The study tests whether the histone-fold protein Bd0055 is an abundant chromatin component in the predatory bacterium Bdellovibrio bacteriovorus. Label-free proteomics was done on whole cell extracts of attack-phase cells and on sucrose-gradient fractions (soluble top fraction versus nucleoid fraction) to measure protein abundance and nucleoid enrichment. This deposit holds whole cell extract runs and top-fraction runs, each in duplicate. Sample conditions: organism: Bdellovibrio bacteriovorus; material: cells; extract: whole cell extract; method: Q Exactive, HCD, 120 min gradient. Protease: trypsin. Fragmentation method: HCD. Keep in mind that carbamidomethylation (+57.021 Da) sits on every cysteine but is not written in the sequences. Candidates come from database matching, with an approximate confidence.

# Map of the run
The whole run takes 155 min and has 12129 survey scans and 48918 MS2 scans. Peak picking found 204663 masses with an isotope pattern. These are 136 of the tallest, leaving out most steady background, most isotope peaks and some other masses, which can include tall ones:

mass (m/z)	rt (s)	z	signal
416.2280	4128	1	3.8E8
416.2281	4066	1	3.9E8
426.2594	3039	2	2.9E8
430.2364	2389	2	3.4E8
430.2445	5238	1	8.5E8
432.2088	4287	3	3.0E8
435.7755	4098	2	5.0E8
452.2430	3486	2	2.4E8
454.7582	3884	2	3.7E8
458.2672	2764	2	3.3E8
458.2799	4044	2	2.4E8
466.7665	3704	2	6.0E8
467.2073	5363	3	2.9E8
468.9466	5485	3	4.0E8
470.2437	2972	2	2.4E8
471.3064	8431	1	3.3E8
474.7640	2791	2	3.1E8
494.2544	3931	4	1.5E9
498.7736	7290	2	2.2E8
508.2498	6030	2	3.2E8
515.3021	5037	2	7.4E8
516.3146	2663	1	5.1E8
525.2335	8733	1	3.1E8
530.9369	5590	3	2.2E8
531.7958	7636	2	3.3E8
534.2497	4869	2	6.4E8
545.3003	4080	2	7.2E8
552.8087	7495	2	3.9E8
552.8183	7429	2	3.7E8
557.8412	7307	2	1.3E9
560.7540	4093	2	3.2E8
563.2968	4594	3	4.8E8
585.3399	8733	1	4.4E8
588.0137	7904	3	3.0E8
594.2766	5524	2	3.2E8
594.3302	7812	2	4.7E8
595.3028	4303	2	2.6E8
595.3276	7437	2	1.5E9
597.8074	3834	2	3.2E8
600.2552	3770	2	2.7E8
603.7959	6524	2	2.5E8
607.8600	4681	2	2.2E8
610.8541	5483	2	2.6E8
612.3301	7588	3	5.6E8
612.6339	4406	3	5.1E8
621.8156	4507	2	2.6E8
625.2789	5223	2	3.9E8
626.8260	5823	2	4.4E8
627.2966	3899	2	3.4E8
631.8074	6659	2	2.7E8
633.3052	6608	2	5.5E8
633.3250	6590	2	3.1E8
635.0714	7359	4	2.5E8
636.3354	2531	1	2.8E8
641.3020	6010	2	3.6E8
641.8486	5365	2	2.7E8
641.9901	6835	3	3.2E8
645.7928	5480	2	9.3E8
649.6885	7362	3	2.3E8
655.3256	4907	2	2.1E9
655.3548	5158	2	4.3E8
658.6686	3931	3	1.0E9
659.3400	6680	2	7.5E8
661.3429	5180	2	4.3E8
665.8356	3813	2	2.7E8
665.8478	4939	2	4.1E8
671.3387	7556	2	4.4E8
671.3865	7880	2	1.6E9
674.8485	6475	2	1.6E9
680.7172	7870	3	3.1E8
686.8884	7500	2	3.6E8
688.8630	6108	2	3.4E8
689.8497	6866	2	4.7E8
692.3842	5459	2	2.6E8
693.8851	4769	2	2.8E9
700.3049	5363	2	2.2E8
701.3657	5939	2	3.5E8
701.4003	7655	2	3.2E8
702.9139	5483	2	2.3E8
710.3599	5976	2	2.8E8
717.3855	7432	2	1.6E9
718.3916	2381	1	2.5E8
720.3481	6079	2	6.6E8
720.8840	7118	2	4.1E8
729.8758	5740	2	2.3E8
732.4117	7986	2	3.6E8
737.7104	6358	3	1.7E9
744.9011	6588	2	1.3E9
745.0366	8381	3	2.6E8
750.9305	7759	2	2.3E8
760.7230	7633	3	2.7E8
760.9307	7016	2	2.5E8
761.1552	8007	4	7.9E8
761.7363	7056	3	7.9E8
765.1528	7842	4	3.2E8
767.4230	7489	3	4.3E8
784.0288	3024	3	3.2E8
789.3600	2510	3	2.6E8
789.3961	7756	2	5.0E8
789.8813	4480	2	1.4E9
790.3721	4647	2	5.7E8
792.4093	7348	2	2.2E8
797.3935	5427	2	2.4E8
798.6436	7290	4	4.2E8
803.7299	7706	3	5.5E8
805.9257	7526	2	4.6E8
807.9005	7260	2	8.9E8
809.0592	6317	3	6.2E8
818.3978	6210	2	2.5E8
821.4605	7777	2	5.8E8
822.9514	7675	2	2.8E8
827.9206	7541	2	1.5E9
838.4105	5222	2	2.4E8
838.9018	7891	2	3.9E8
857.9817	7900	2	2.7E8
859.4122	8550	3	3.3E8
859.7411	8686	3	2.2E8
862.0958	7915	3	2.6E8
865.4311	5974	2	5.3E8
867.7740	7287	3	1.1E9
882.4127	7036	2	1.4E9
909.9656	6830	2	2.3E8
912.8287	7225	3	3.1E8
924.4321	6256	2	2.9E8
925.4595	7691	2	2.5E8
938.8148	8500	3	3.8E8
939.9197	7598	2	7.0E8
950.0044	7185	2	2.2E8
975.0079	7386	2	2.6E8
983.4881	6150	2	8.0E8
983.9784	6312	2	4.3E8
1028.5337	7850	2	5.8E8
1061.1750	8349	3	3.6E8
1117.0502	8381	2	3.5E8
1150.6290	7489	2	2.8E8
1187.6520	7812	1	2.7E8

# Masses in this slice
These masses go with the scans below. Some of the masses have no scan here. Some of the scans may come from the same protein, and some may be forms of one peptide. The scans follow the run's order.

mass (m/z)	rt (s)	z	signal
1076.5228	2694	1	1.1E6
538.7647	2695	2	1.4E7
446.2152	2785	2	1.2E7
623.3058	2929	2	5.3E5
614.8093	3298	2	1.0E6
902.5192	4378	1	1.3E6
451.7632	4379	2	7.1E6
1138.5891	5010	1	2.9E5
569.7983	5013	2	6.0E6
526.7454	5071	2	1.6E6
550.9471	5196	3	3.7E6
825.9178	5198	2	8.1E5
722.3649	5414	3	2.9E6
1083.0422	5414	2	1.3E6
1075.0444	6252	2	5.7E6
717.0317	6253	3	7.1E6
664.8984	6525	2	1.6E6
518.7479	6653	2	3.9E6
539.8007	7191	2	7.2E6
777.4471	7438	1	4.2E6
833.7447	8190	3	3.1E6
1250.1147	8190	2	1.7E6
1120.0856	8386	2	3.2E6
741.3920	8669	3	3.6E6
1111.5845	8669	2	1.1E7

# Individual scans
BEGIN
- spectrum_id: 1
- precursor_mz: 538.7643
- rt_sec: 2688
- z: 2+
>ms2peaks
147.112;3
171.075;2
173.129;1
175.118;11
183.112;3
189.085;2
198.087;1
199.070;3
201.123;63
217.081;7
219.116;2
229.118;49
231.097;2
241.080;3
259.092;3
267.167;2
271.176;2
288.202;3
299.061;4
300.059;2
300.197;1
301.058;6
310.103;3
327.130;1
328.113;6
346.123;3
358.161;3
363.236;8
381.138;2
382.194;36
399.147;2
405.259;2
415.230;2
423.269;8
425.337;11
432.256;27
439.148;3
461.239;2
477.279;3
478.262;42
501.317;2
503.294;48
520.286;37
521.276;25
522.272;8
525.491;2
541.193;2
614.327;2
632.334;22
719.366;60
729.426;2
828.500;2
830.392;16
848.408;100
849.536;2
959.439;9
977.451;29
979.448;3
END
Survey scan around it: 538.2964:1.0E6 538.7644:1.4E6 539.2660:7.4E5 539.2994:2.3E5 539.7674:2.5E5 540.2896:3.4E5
Top hit: VEESEAGSLR
Confidence in the match: 99%
Source protein: Glucose-6-phosphate isomerase (pgi, Q6MPU9)
Peak identities: 848.408: y8, 201.123: a2, 719.366: y7, 229.118: b2, 503.294: y5, 977.451: y9, 432.256: y4, 632.334: y6, 830.392: y8-H2O, 175.118: y1, 959.439: y9-H2O, 217.081: internal ES, 328.113: internal EES-H2O, 241.080: internal EE-H2O, 199.070: internal ES-H2O, 259.092: internal EE, 358.161: b3, 288.202: y2, 346.123: internal EES, 189.085: internal ES-CO, 415.230: y4-NH3, 614.327: y6-H2O, 231.097: internal EE-CO, 271.176: y2-NH3

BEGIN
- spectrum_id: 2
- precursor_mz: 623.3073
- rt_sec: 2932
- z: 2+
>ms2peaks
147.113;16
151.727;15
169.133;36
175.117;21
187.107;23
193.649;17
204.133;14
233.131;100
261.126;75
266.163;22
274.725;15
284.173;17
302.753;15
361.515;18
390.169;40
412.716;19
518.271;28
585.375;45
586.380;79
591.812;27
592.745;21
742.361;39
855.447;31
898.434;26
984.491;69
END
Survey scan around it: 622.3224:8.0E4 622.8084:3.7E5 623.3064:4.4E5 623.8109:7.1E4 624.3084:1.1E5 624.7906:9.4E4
Top hit: M[Oxidation]LEISHSFHK selected as M+1
Confidence in the match: 99%
Source protein: Glucose-6-phosphate isomerase (pgi, Q6MPU9)
Peak identities: 233.131: a2, 261.126: b2, 984.491: y8, 390.169: b3, 742.361: y6, 855.447: y7, 518.271: y4, 266.163: y2-H2O, 284.173: y2, 147.113: y1

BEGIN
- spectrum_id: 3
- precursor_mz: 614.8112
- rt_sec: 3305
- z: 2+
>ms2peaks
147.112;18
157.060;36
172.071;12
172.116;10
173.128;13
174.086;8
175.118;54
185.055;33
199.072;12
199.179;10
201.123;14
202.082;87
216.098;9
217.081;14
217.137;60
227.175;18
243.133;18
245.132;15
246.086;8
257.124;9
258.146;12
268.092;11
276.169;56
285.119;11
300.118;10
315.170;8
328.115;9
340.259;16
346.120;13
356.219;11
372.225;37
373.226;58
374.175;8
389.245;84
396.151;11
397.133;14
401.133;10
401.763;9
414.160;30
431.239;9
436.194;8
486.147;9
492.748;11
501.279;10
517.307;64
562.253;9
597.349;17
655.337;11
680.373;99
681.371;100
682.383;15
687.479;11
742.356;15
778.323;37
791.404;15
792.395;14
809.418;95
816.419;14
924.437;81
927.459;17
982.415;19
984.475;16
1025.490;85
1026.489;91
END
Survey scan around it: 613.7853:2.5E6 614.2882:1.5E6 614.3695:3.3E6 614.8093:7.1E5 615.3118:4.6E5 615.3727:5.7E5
Top hit: MLEISHSFHK
Confidence in the match: 90%
Source protein: Glucose-6-phosphate isomerase (pgi, Q6MPU9)
Peak identities: 217.137: a2, 147.112: y1, 984.475: y8, 742.356: y6, 245.132: b2, 655.337: y5, 492.748: y8++, 431.239: y3, 374.175: b3

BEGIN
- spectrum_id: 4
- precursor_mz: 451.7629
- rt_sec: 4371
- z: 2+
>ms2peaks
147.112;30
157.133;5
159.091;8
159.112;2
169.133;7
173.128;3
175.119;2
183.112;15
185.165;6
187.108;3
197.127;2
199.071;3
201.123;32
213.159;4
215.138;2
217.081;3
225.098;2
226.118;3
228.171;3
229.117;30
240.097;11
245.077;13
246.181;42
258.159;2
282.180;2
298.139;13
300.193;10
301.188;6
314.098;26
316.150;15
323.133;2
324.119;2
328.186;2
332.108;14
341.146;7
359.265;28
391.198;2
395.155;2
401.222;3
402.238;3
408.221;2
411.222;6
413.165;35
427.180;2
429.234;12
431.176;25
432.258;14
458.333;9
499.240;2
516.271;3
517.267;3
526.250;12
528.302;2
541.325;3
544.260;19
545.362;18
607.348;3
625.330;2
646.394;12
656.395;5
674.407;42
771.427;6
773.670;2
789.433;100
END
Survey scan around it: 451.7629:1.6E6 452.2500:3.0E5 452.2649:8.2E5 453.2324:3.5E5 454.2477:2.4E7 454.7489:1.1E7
Top hit: IDESVLVK
Confidence in the match: 99%
Source protein: Glucose-6-phosphate isomerase (pgi, Q6MPU9)
Peak identities: 789.433: y7, 674.407: y6, 246.181: y2, 201.123: a2, 147.112: y1, 229.117: b2, 359.265: y3, 314.098: internal DES-H2O, 431.176: internal DESV, 544.260: b5, 545.362: y5, 316.150: internal ESV, 332.108: internal DES, 245.077: internal DE, 298.139: internal ESV-H2O, 429.234: internal ESVL, 526.250: b5-H2O, 300.193: internal SVL, 458.333: y4, 771.427: y7-H2O, 185.165: internal VL-CO, 656.395: y6-H2O, 213.159: internal VL, 199.071: internal ES-H2O, 228.171: y2-H2O, 217.081: internal ES, 187.108: internal SV, 427.180: b4-H2O, 159.112: internal SV-CO, 282.180: internal SVL-H2O

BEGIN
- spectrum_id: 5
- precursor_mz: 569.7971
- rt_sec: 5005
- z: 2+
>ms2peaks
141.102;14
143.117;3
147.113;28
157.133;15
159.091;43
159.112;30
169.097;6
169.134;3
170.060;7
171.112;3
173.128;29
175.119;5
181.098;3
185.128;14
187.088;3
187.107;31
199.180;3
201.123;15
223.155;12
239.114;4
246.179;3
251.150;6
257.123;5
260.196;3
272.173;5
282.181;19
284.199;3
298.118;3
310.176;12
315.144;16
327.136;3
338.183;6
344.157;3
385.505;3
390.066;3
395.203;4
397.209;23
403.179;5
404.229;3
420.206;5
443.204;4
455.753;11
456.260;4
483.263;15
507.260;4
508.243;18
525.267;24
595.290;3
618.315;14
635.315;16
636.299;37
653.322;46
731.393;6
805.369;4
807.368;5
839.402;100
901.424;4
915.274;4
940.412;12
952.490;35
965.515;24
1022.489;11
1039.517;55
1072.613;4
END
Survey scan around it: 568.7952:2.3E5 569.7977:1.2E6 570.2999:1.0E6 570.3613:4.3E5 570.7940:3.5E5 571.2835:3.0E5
Top hit: VSLWQQSYK
Confidence in the match: 99%
Source protein: Glucose-6-phosphate isomerase (pgi, Q6MPU9)
Peak identities: 839.402: y6, 1039.517: y8, 653.322: y5, 159.091: W immonium, 636.299: y5-NH3, 952.490: y7, 187.107: b2, 159.112: a2, 173.128: internal SL-CO, 147.113: y1, 525.267: y4, 397.209: y3, 282.181: b3-H2O, 508.243: y4-NH3, 315.144: internal WQ, 635.315: y5-H2O, 201.123: internal SL, 310.176: y2, 1022.489: y8-NH3, 169.097: b2-H2O, 257.123: internal QQ, 420.206: y6++, 443.204: internal WQQ, 507.260: y4-H2O, 344.157: internal QQS

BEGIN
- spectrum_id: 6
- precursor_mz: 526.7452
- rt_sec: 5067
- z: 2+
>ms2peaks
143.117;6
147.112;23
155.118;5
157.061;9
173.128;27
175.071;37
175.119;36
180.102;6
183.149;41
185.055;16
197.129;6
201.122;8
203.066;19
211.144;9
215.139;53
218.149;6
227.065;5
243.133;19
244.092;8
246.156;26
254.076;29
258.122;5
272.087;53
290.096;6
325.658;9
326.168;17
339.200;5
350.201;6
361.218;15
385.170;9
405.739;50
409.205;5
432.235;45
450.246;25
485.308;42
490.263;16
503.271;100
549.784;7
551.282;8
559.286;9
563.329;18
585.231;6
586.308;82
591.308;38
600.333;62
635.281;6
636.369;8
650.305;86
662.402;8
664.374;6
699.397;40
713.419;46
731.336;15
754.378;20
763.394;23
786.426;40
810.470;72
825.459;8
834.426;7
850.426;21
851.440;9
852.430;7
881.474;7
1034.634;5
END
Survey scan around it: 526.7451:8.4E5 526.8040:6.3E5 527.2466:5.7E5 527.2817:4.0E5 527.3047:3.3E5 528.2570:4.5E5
Top hit: DSSLM[Oxidation]AWAR
Confidence in the match: 99%
Source protein: Glucose-6-phosphate isomerase (pgi, Q6MPU9)
Peak identities: 503.271: y4, 650.305: y5, 586.308: y5-CH4SO, 272.087: b3-H2O, 432.235: y3, 699.397: y6-CH4SO, 786.426: y7-CH4SO, 175.071: a2, 175.119: y1, 246.156: y2, 763.394: y6, 850.426: y7, 203.066: b2, 185.055: b2-H2O, 385.170: b4-H2O, 325.658: y5++, 290.096: b3
Likely also present: LEPLDGPALK, 2+, precursor 526.80. Ions: 147.112: y1, 243.133: b2, 485.308: y5, 600.333: y6, 713.419: y7, 810.470: y8

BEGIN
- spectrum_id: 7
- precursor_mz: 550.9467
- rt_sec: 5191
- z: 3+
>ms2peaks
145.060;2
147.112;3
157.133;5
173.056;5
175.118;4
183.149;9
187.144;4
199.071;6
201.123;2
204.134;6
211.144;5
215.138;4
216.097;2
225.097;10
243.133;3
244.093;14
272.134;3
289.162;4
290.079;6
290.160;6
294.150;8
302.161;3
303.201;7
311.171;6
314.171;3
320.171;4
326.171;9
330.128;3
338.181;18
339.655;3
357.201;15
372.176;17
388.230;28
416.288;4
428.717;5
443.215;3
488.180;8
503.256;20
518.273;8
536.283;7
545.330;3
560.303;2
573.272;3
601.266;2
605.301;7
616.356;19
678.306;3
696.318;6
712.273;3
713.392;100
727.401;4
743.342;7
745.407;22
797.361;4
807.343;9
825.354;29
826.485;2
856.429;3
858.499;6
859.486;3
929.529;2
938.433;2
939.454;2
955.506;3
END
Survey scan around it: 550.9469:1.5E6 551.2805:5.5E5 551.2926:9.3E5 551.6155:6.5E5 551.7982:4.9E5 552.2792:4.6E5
Top hit: HSIPTCEIPLDVGGR
Confidence in the match: 99%
Source protein: Glucose-6-phosphate isomerase (pgi, Q6MPU9)
Peak identities: 713.392: y7, 825.354: b7, 388.230: y4, 503.256: y5, 338.181: b3, 357.201: y7++, 225.097: b2, 183.149: internal IP-CO, 807.343: b7-H2O, 326.171: internal PLD, 488.180: internal PTCE, 518.273: b5-H2O, 536.283: b5, 696.318: b6, 290.079: internal CE, 211.144: internal IP, 215.138: internal EI-CO, 175.118: y1, 289.162: y3, 320.171: b3-H2O, 797.361: a7, 339.655: b6-H2O++, 243.133: internal EI, 272.134: y3-NH3, 678.306: b6-H2O, 601.266: internal PTCEI, 938.433: b8, 201.123: internal SI
Likely also present: GDALEAEIVGK, 2+, precursor 551.29. Ions: 147.112: y1, 173.056: b2, 204.134: y2, 244.093: b3, 303.201: y3, 416.288: y4, 545.330: y5, 745.407: y7, 929.529: y9

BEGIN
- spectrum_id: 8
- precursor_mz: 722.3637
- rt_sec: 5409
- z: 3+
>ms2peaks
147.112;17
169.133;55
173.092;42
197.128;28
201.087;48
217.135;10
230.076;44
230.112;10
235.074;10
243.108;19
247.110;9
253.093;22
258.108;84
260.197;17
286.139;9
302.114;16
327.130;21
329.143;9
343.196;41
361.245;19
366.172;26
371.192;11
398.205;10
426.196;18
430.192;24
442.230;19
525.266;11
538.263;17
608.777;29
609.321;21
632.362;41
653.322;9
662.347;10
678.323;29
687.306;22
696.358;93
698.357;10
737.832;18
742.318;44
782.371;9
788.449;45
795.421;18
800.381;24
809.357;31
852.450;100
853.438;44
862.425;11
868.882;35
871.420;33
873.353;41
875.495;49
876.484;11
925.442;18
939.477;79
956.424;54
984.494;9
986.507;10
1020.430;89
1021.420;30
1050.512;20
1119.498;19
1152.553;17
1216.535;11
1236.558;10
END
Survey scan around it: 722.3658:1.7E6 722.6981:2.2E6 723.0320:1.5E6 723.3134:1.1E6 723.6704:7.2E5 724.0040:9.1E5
Top hit: AEGLATQEALNQSGVSTM[Oxidation]TLK
Confidence in the match: 99%
Source protein: Glucose-6-phosphate isomerase (pgi, Q6MPU9)
Peak identities: 852.450: y8, 696.358: y6, 258.108: b3, 939.477: y9, 201.087: b2, 788.449: y8-CH4SO, 853.438: y16-H2O++, 173.092: a2, 632.362: y6-CH4SO, 343.196: a4, 871.420: b9, 800.381: b8, 430.192: internal ATQE, 609.321: y5, 1050.512: y10-NH3, 243.108: internal NQ, 361.245: y3, 442.230: b5, 795.421: y7, 260.197: y2, 147.112: y1, 371.192: b4, 862.425: y16++, 525.266: b6-H2O, 230.112: a3, 329.143: internal QEA, 782.371: b8-H2O, 653.322: b7-H2O, 984.494: b10

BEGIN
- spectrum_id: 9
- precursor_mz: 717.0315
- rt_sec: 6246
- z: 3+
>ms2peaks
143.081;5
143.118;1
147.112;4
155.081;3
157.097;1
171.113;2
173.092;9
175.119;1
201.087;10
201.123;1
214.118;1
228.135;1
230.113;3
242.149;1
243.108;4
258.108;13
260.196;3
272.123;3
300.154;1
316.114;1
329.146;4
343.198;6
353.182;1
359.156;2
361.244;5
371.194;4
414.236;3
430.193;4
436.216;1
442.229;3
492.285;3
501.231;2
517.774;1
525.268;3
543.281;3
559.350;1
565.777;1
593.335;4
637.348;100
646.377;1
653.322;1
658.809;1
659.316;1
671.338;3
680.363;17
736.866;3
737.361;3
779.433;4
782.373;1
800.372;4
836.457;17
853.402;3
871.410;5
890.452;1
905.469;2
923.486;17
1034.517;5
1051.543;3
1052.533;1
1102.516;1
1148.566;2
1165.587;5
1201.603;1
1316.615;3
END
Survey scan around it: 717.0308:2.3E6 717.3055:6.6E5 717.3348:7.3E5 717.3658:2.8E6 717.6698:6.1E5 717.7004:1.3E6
Relative to scan 8, this peptide measures about 16.00 Da lighter. The peaks in common include scan 8's b3, b4, b5, b8, b9, y1, y2 and y3. Moved by the same mass: that scan's y5 to 593.335, y6 to 680.363, y7 to 779.433, y8 to 836.457, y9 to 923.486.
Top hit: AEGLATQEALNQSGVSTMTLK
Confidence in the match: 99%
Source protein: Glucose-6-phosphate isomerase (pgi, Q6MPU9)
Peak identities: 923.486: y9, 680.363: y6, 836.457: y8, 258.108: b3, 201.087: b2, 173.092: a2, 343.198: a4, 1165.587: y11, 361.244: y3, 871.410: b9, 1034.517: y10-NH3, 800.372: b8, 371.194: b4, 243.108: internal NQ, 329.146: internal QEA, 779.433: y7, 593.335: y5, 147.112: y1, 430.193: internal ATQE, 442.229: b5, 853.402: b9-H2O, 543.281: b6, 1051.543: y10, 414.236: a5, 492.285: y4, 230.113: a3, 671.338: b7, 260.196: y2, 525.268: b6-H2O, 359.156: internal TQE, 171.113: internal GL, 1148.566: y11-NH3, 905.469: y9-H2O, 782.373: b8-H2O, 353.182: b4-H2O, 143.118: internal GL-CO, 653.322: b7-H2O, 242.149: internal GLA, 157.097: internal GV, 228.135: internal LN, 300.154: internal EGL

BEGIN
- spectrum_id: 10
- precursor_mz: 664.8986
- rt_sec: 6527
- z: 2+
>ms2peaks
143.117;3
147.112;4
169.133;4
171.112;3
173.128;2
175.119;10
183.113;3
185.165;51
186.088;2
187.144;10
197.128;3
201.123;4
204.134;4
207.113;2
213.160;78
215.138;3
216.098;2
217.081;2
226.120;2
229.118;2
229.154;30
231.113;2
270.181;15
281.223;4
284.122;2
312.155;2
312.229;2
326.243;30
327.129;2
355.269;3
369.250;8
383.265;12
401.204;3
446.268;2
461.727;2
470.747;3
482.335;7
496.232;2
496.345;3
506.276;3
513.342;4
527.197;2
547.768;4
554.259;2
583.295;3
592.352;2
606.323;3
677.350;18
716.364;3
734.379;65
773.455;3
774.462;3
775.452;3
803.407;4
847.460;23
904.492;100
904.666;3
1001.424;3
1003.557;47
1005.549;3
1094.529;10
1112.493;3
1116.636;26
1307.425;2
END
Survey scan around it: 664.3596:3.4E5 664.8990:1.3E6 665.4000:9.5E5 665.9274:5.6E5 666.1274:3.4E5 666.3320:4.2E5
Top hit: IVIVGLGGSSLGTR
Confidence in the match: 99%
Source protein: Glucose-6-phosphate isomerase (pgi, Q6MPU9)
Peak identities: 904.492: y10, 213.160: b2, 734.379: y8, 185.165: a2, 1003.557: y11, 326.243: b3, 1116.636: y12, 847.460: y9, 677.350: y7, 270.181: internal IVG, 383.265: internal IVGL, 175.119: y1, 369.250: internal VIVG, 482.335: b5, 201.123: internal SL, 143.117: internal GL-CO, 183.113: internal SL-H2O, 171.112: internal GL, 716.364: y8-H2O, 173.128: internal SL-CO, 446.268: y4, 312.229: internal VIV

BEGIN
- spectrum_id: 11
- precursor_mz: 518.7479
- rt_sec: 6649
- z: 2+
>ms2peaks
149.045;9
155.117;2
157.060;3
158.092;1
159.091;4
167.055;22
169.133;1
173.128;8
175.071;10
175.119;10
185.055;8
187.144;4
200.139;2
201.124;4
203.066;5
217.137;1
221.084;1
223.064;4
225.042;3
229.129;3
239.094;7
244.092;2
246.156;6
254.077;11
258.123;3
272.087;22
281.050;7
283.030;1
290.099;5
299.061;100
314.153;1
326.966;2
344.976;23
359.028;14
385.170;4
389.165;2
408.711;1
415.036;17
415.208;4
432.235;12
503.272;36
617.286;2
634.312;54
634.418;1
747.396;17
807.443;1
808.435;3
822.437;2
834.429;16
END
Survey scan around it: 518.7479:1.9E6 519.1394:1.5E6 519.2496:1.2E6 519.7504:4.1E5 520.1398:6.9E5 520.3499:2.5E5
Against scan 6, the neutral mass is about 15.99 Da lighter. The peaks in common include that scan's b2, b3, y1, y2, y3 and y4. Shifted by that mass: scan 6's y5 to 634.312, y6 to 747.396, y7 to 834.429.
Top hit: DSSLMAWAR
Confidence in the match: 99%
Source protein: Glucose-6-phosphate isomerase (pgi, Q6MPU9)
Peak identities: 634.312: y5, 503.272: y4, 272.087: b3-H2O, 747.396: y6, 834.429: y7, 432.235: y3, 175.071: a2, 175.119: y1, 173.128: internal SL-CO, 185.055: b2-H2O, 246.156: y2, 203.066: b2, 290.099: b3, 385.170: b4-H2O, 201.124: internal SL, 415.208: y3-NH3, 159.091: W immonium, 229.129: y2-NH3, 258.123: internal AW, 617.286: y5-NH3, 389.165: internal MAW, 408.711: y7-H2O++, 158.092: y1-NH3

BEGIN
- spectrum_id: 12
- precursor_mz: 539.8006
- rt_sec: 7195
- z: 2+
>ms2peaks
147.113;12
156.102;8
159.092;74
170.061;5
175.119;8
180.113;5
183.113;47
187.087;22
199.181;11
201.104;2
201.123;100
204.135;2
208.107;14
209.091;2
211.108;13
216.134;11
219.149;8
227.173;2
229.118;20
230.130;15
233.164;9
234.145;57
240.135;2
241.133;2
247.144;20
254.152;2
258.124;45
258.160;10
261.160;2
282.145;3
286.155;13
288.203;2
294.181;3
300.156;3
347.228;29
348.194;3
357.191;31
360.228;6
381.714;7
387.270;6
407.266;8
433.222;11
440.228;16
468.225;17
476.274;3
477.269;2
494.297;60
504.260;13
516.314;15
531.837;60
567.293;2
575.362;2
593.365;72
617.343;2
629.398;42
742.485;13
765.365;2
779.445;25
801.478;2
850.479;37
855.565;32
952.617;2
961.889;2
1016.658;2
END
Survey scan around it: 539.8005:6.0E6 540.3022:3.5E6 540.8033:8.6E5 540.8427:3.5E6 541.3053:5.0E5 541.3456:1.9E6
Top hit: EVAWVFISK
Confidence in the match: 99%
Source protein: Glucose-6-phosphate isomerase (pgi, Q6MPU9)
Peak identities: 201.123: a2, 159.092: W immonium, 593.365: y5, 494.297: y4, 234.145: y2, 258.124: internal AW, 850.479: y7, 357.191: internal VAW, 347.228: y3, 779.445: y6, 229.118: b2, 247.144: internal VF, 468.225: b4-H2O, 230.130: internal AW-CO, 286.155: internal WV, 211.108: b2-H2O, 504.260: internal AWVF, 147.113: y1, 433.222: internal WVF, 216.134: y2-H2O, 258.160: internal WV-CO, 233.164: internal FI-CO, 219.149: internal VF-CO, 381.714: y6-NH3++, 360.228: internal VFI, 282.145: b3-H2O, 348.194: internal FIS, 300.156: b3, 261.160: internal FI, 567.293: b5-H2O, 477.269: y4-NH3

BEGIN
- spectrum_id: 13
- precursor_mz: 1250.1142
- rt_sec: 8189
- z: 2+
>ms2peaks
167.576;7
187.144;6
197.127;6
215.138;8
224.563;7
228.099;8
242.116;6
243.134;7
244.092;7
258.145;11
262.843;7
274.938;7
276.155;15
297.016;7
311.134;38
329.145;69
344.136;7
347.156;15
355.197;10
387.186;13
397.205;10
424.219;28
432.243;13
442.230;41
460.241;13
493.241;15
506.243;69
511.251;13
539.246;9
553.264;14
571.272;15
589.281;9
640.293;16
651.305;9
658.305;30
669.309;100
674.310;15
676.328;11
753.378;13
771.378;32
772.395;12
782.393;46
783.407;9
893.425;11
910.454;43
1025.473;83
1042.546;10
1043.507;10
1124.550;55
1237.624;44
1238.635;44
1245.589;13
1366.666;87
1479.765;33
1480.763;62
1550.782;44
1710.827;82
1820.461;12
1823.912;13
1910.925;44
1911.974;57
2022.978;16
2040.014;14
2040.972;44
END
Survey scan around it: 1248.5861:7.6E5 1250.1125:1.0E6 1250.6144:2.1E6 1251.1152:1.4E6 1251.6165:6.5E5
Top hit: SGTTIESLCALELVDQIYTEEK
Confidence in the match: 99%
Source protein: Glucose-6-phosphate isomerase (pgi, Q6MPU9)
Peak identities: 669.309: y5, 1366.666: y11, 1025.473: y8, 1710.827: y14, 329.145: b4-H2O, 506.243: y4, 1124.550: y9, 782.393: y6, 1910.925: y16, 1238.635: y10 iso1, 1550.782: y13, 1237.624: y10, 910.454: y7, 442.230: b5-H2O, 1479.765: y12, 771.378: b8-H2O, 658.305: b7-H2O, 2022.978: y17-NH3, 347.156: b4, 571.272: b6-H2O, 276.155: y2, 2040.014: y17, 387.186: y3-H2O, 432.243: a5, 460.241: b5, 1823.912: y15, 893.425: y7-NH3, 676.328: b7, 258.145: y2-H2O, 589.281: b6, 651.305: y5-H2O, 228.099: b3-H2O, 215.138: internal TI, 244.092: internal DQ, 243.134: internal IE, 187.144: internal TI-CO, 197.127: internal TI-H2O

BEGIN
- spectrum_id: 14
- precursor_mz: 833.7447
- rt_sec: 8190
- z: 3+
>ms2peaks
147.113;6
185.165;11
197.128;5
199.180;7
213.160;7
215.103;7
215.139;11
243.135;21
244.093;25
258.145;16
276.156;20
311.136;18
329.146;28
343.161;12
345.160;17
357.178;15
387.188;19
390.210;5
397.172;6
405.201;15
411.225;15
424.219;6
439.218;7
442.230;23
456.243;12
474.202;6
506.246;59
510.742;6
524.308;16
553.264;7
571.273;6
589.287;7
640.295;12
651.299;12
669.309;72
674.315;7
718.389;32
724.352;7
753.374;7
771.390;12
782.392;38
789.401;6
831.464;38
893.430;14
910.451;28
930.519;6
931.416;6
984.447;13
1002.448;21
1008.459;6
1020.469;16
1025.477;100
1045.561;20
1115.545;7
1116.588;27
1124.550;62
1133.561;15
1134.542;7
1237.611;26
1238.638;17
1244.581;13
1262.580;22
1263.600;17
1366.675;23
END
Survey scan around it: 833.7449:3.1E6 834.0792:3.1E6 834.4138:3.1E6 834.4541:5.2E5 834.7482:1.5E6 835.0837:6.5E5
The same neutral mass as scan 13, at another charge and at about the same time. Recurring here: that scan's y2, y4, y5, y6, y7, y8, y9 and y11.
Top hit: SGTTIESLCALELVDQIYTEEK
Confidence in the match: 99%
Source protein: Glucose-6-phosphate isomerase (pgi, Q6MPU9)
Peak identities: 1025.477: y8, 669.309: y5, 1124.550: y9, 506.246: y4, 782.392: y6, 910.451: y7, 329.146: b4-H2O, 244.093: internal DQ, 442.230: b5-H2O, 1366.675: y11, 1262.580: b12, 1002.448: b10-H2O, 243.135: internal IE, 276.156: y2, 387.188: y3-H2O, 345.160: internal LCA, 1020.469: b10, 258.145: y2-H2O, 405.201: y3, 1133.561: b11, 357.178: internal DQI, 893.430: y7-NH3, 1244.581: b12-H2O, 456.243: internal LVDQ, 771.390: b8-H2O, 651.299: y5-H2O, 343.161: internal VDQ, 215.139: internal TI, 185.165: internal LV-CO, 1115.545: b11-H2O, 215.103: internal VD, 589.287: b6, 213.160: internal LV, 789.401: b8, 571.273: b6-H2O, 147.113: y1, 931.416: b9-H2O, 474.202: internal CALE, 1008.459: y8-NH3, 197.128: internal TI-H2O

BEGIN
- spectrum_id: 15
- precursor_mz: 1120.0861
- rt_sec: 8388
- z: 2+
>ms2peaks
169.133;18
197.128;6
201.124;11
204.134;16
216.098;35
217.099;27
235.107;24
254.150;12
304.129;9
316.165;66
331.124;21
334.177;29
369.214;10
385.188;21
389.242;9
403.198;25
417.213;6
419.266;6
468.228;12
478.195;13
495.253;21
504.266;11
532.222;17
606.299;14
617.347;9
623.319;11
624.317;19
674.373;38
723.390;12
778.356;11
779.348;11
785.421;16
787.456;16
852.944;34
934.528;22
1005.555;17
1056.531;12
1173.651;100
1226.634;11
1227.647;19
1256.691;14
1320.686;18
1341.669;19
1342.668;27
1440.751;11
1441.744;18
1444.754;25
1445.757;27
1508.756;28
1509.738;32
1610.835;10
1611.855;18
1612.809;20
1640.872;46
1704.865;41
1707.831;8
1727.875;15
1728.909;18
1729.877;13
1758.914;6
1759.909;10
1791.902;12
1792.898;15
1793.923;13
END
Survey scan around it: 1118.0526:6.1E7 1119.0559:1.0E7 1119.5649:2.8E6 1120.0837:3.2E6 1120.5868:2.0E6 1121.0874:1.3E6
Top hit: FSVLSPVGMM[Oxidation]PAAFLGLDLEK selected as M+1
Confidence in the match: 95%
Source protein: Glucose-6-phosphate isomerase (pgi, Q6MPU9)
Peak identities: 1173.651: y11, 316.165: b3-H2O, 1640.872: y16-CH4SO, 1704.865: y16, 674.373: y6, 852.944: y16++, 334.177: b3, 1508.756: y14, 1445.757: y14-CH4SO iso1, 217.099: b2-H2O, 1444.754: y14-CH4SO, 235.107: b2, 934.528: y8, 385.188: internal PVGM, 1320.686: y12, 532.222: internal PVGMM[Oxidation], 1005.555: y9, 787.456: y7, 1792.898: y17 iso1, 1256.691: y12-CH4SO, 1791.902: y17, 254.150: internal PVG, 504.266: y4, 389.242: y3, 617.347: y5

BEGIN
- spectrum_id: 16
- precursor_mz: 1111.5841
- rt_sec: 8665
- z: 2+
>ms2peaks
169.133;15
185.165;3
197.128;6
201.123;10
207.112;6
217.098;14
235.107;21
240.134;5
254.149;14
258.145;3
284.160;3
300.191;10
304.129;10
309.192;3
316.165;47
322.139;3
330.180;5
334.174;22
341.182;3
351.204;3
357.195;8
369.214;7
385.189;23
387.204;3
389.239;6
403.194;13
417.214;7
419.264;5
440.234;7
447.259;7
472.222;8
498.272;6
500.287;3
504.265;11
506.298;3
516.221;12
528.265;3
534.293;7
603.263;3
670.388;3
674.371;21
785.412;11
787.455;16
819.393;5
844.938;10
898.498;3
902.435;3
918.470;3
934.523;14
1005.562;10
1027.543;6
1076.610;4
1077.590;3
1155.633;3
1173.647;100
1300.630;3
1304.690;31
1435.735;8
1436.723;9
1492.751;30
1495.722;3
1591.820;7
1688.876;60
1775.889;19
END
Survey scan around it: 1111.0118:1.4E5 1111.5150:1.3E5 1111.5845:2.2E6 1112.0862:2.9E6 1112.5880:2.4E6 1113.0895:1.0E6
Top hit: FSVLSPVGMMPAAFLGLDLEK
Confidence in the match: 99%
Source protein: Glucose-6-phosphate isomerase (pgi, Q6MPU9)
Peak identities: 1173.647: y11, 1688.876: y16, 316.165: b3-H2O, 1304.690: y12, 1492.751: y14, 385.189: internal PVGM, 334.174: b3, 674.371: y6, 235.107: b2, 1775.889: y17, 787.455: y7, 169.133: internal PV-CO, 934.523: y8, 217.098: b2-H2O, 254.149: internal PVG, 504.265: y4, 201.123: internal LS, 300.191: internal SVL, 1005.562: y9, 844.938: y16++, 1591.820: y15, 534.293: b5, 447.259: b4, 389.239: y3, 197.128: internal PV, 207.112: a2, 240.134: internal PAA, 419.264: a4, 506.298: a5, 500.287: internal PAAFL, 387.204: internal PAAF, 918.470: b9, 258.145: y2-H2O, 341.182: internal SPVG, 1155.633: y11-H2O, 284.160: internal SPV

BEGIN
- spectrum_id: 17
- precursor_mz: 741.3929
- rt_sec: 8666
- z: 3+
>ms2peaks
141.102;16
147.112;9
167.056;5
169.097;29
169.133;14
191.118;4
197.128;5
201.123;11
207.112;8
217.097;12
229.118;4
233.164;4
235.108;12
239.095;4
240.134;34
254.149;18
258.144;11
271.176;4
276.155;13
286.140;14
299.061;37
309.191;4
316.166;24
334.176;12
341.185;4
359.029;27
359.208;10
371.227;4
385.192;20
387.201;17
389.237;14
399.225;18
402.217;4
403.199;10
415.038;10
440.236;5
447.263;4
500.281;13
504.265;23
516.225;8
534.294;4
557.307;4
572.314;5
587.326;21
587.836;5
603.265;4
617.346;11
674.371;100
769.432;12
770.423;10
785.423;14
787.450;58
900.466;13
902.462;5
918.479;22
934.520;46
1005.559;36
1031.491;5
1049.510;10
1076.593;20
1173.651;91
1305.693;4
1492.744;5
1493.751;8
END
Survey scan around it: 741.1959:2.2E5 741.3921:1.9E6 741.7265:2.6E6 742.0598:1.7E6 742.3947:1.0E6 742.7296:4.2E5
The same neutral mass as scan 16, at another charge and at about the same time. The peaks in common include scan 16's b9, y3, y4, y6, y8, y9, y11 and y14.
Top hit: FSVLSPVGMMPAAFLGLDLEK
Confidence in the match: 99%
Source protein: Glucose-6-phosphate isomerase (pgi, Q6MPU9)
Peak identities: 674.371: y6, 1173.651: y11, 934.520: y8, 1005.559: y9, 240.134: internal PAA, 169.097: internal PA, 316.166: b3-H2O, 504.265: y4, 918.479: b9, 587.326: y11++, 1076.593: y10, 385.192: internal PVGM, 399.225: internal LGLD, 254.149: internal PVG, 387.201: internal PAAF, 141.102: internal PA-CO, 286.140: internal GLD, 169.133: internal PV-CO, 389.237: y3, 900.466: b9-H2O, 276.155: y2, 235.108: b2, 334.176: b3, 769.432: b8-H2O, 217.097: b2-H2O, 617.346: y5, 201.123: internal LS, 258.144: y2-H2O, 1049.510: b10, 770.423: y7-NH3, 147.112: y1, 207.112: a2, 1493.751: y14 iso1, 1492.744: y14, 1031.491: b10-H2O, 197.128: internal PV, 557.307: internal PAAFLG, 447.263: b4, 534.294: b5, 371.227: y3-H2O, 229.118: internal LD

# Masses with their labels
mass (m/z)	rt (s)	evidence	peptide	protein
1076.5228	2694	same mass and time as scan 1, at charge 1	VEESEAGSLR	pgi
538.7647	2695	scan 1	VEESEAGSLR	pgi
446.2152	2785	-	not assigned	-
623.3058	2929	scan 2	M[Oxidation]LEISHSFHK selected as M+1	pgi
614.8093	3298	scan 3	MLEISHSFHK	pgi
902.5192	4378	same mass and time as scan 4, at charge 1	IDESVLVK	pgi
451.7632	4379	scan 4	IDESVLVK	pgi
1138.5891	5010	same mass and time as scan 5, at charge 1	VSLWQQSYK	pgi
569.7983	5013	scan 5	VSLWQQSYK	pgi
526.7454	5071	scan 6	DSSLM[Oxidation]AWAR	pgi
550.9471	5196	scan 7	HSIPTCEIPLDVGGR	pgi
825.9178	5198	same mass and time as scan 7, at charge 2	HSIPTCEIPLDVGGR	pgi
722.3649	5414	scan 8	AEGLATQEALNQSGVSTM[Oxidation]TLK	pgi
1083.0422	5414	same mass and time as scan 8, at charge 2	AEGLATQEALNQSGVSTM[Oxidation]TLK	pgi
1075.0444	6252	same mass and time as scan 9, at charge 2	AEGLATQEALNQSGVSTMTLK	pgi
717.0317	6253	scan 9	AEGLATQEALNQSGVSTMTLK	pgi
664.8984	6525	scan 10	IVIVGLGGSSLGTR	pgi
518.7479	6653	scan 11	DSSLMAWAR	pgi
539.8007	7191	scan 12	EVAWVFISK	pgi
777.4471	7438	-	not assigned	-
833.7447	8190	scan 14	SGTTIESLCALELVDQIYTEEK	pgi
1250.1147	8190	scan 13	SGTTIESLCALELVDQIYTEEK	pgi
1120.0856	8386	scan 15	FSVLSPVGMM[Oxidation]PAAFLGLDLEK selected as M+1	pgi
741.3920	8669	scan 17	FSVLSPVGMMPAAFLGLDLEK	pgi
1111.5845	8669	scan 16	FSVLSPVGMMPAAFLGLDLEK	pgi

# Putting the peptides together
- Scans 1, 2, 3, 4, 5, 6, 7, 8, 9, 10, 11, 12, 13, 14, 15, 16 and 17: 11 peptides of Glucose-6-phosphate isomerase (pgi, Q6MPU9). These scans cover residues 4-21, 44-52, 64-77, 111-141, 156-164, 166-201, 305-314 and 337-357 of its 408 residues.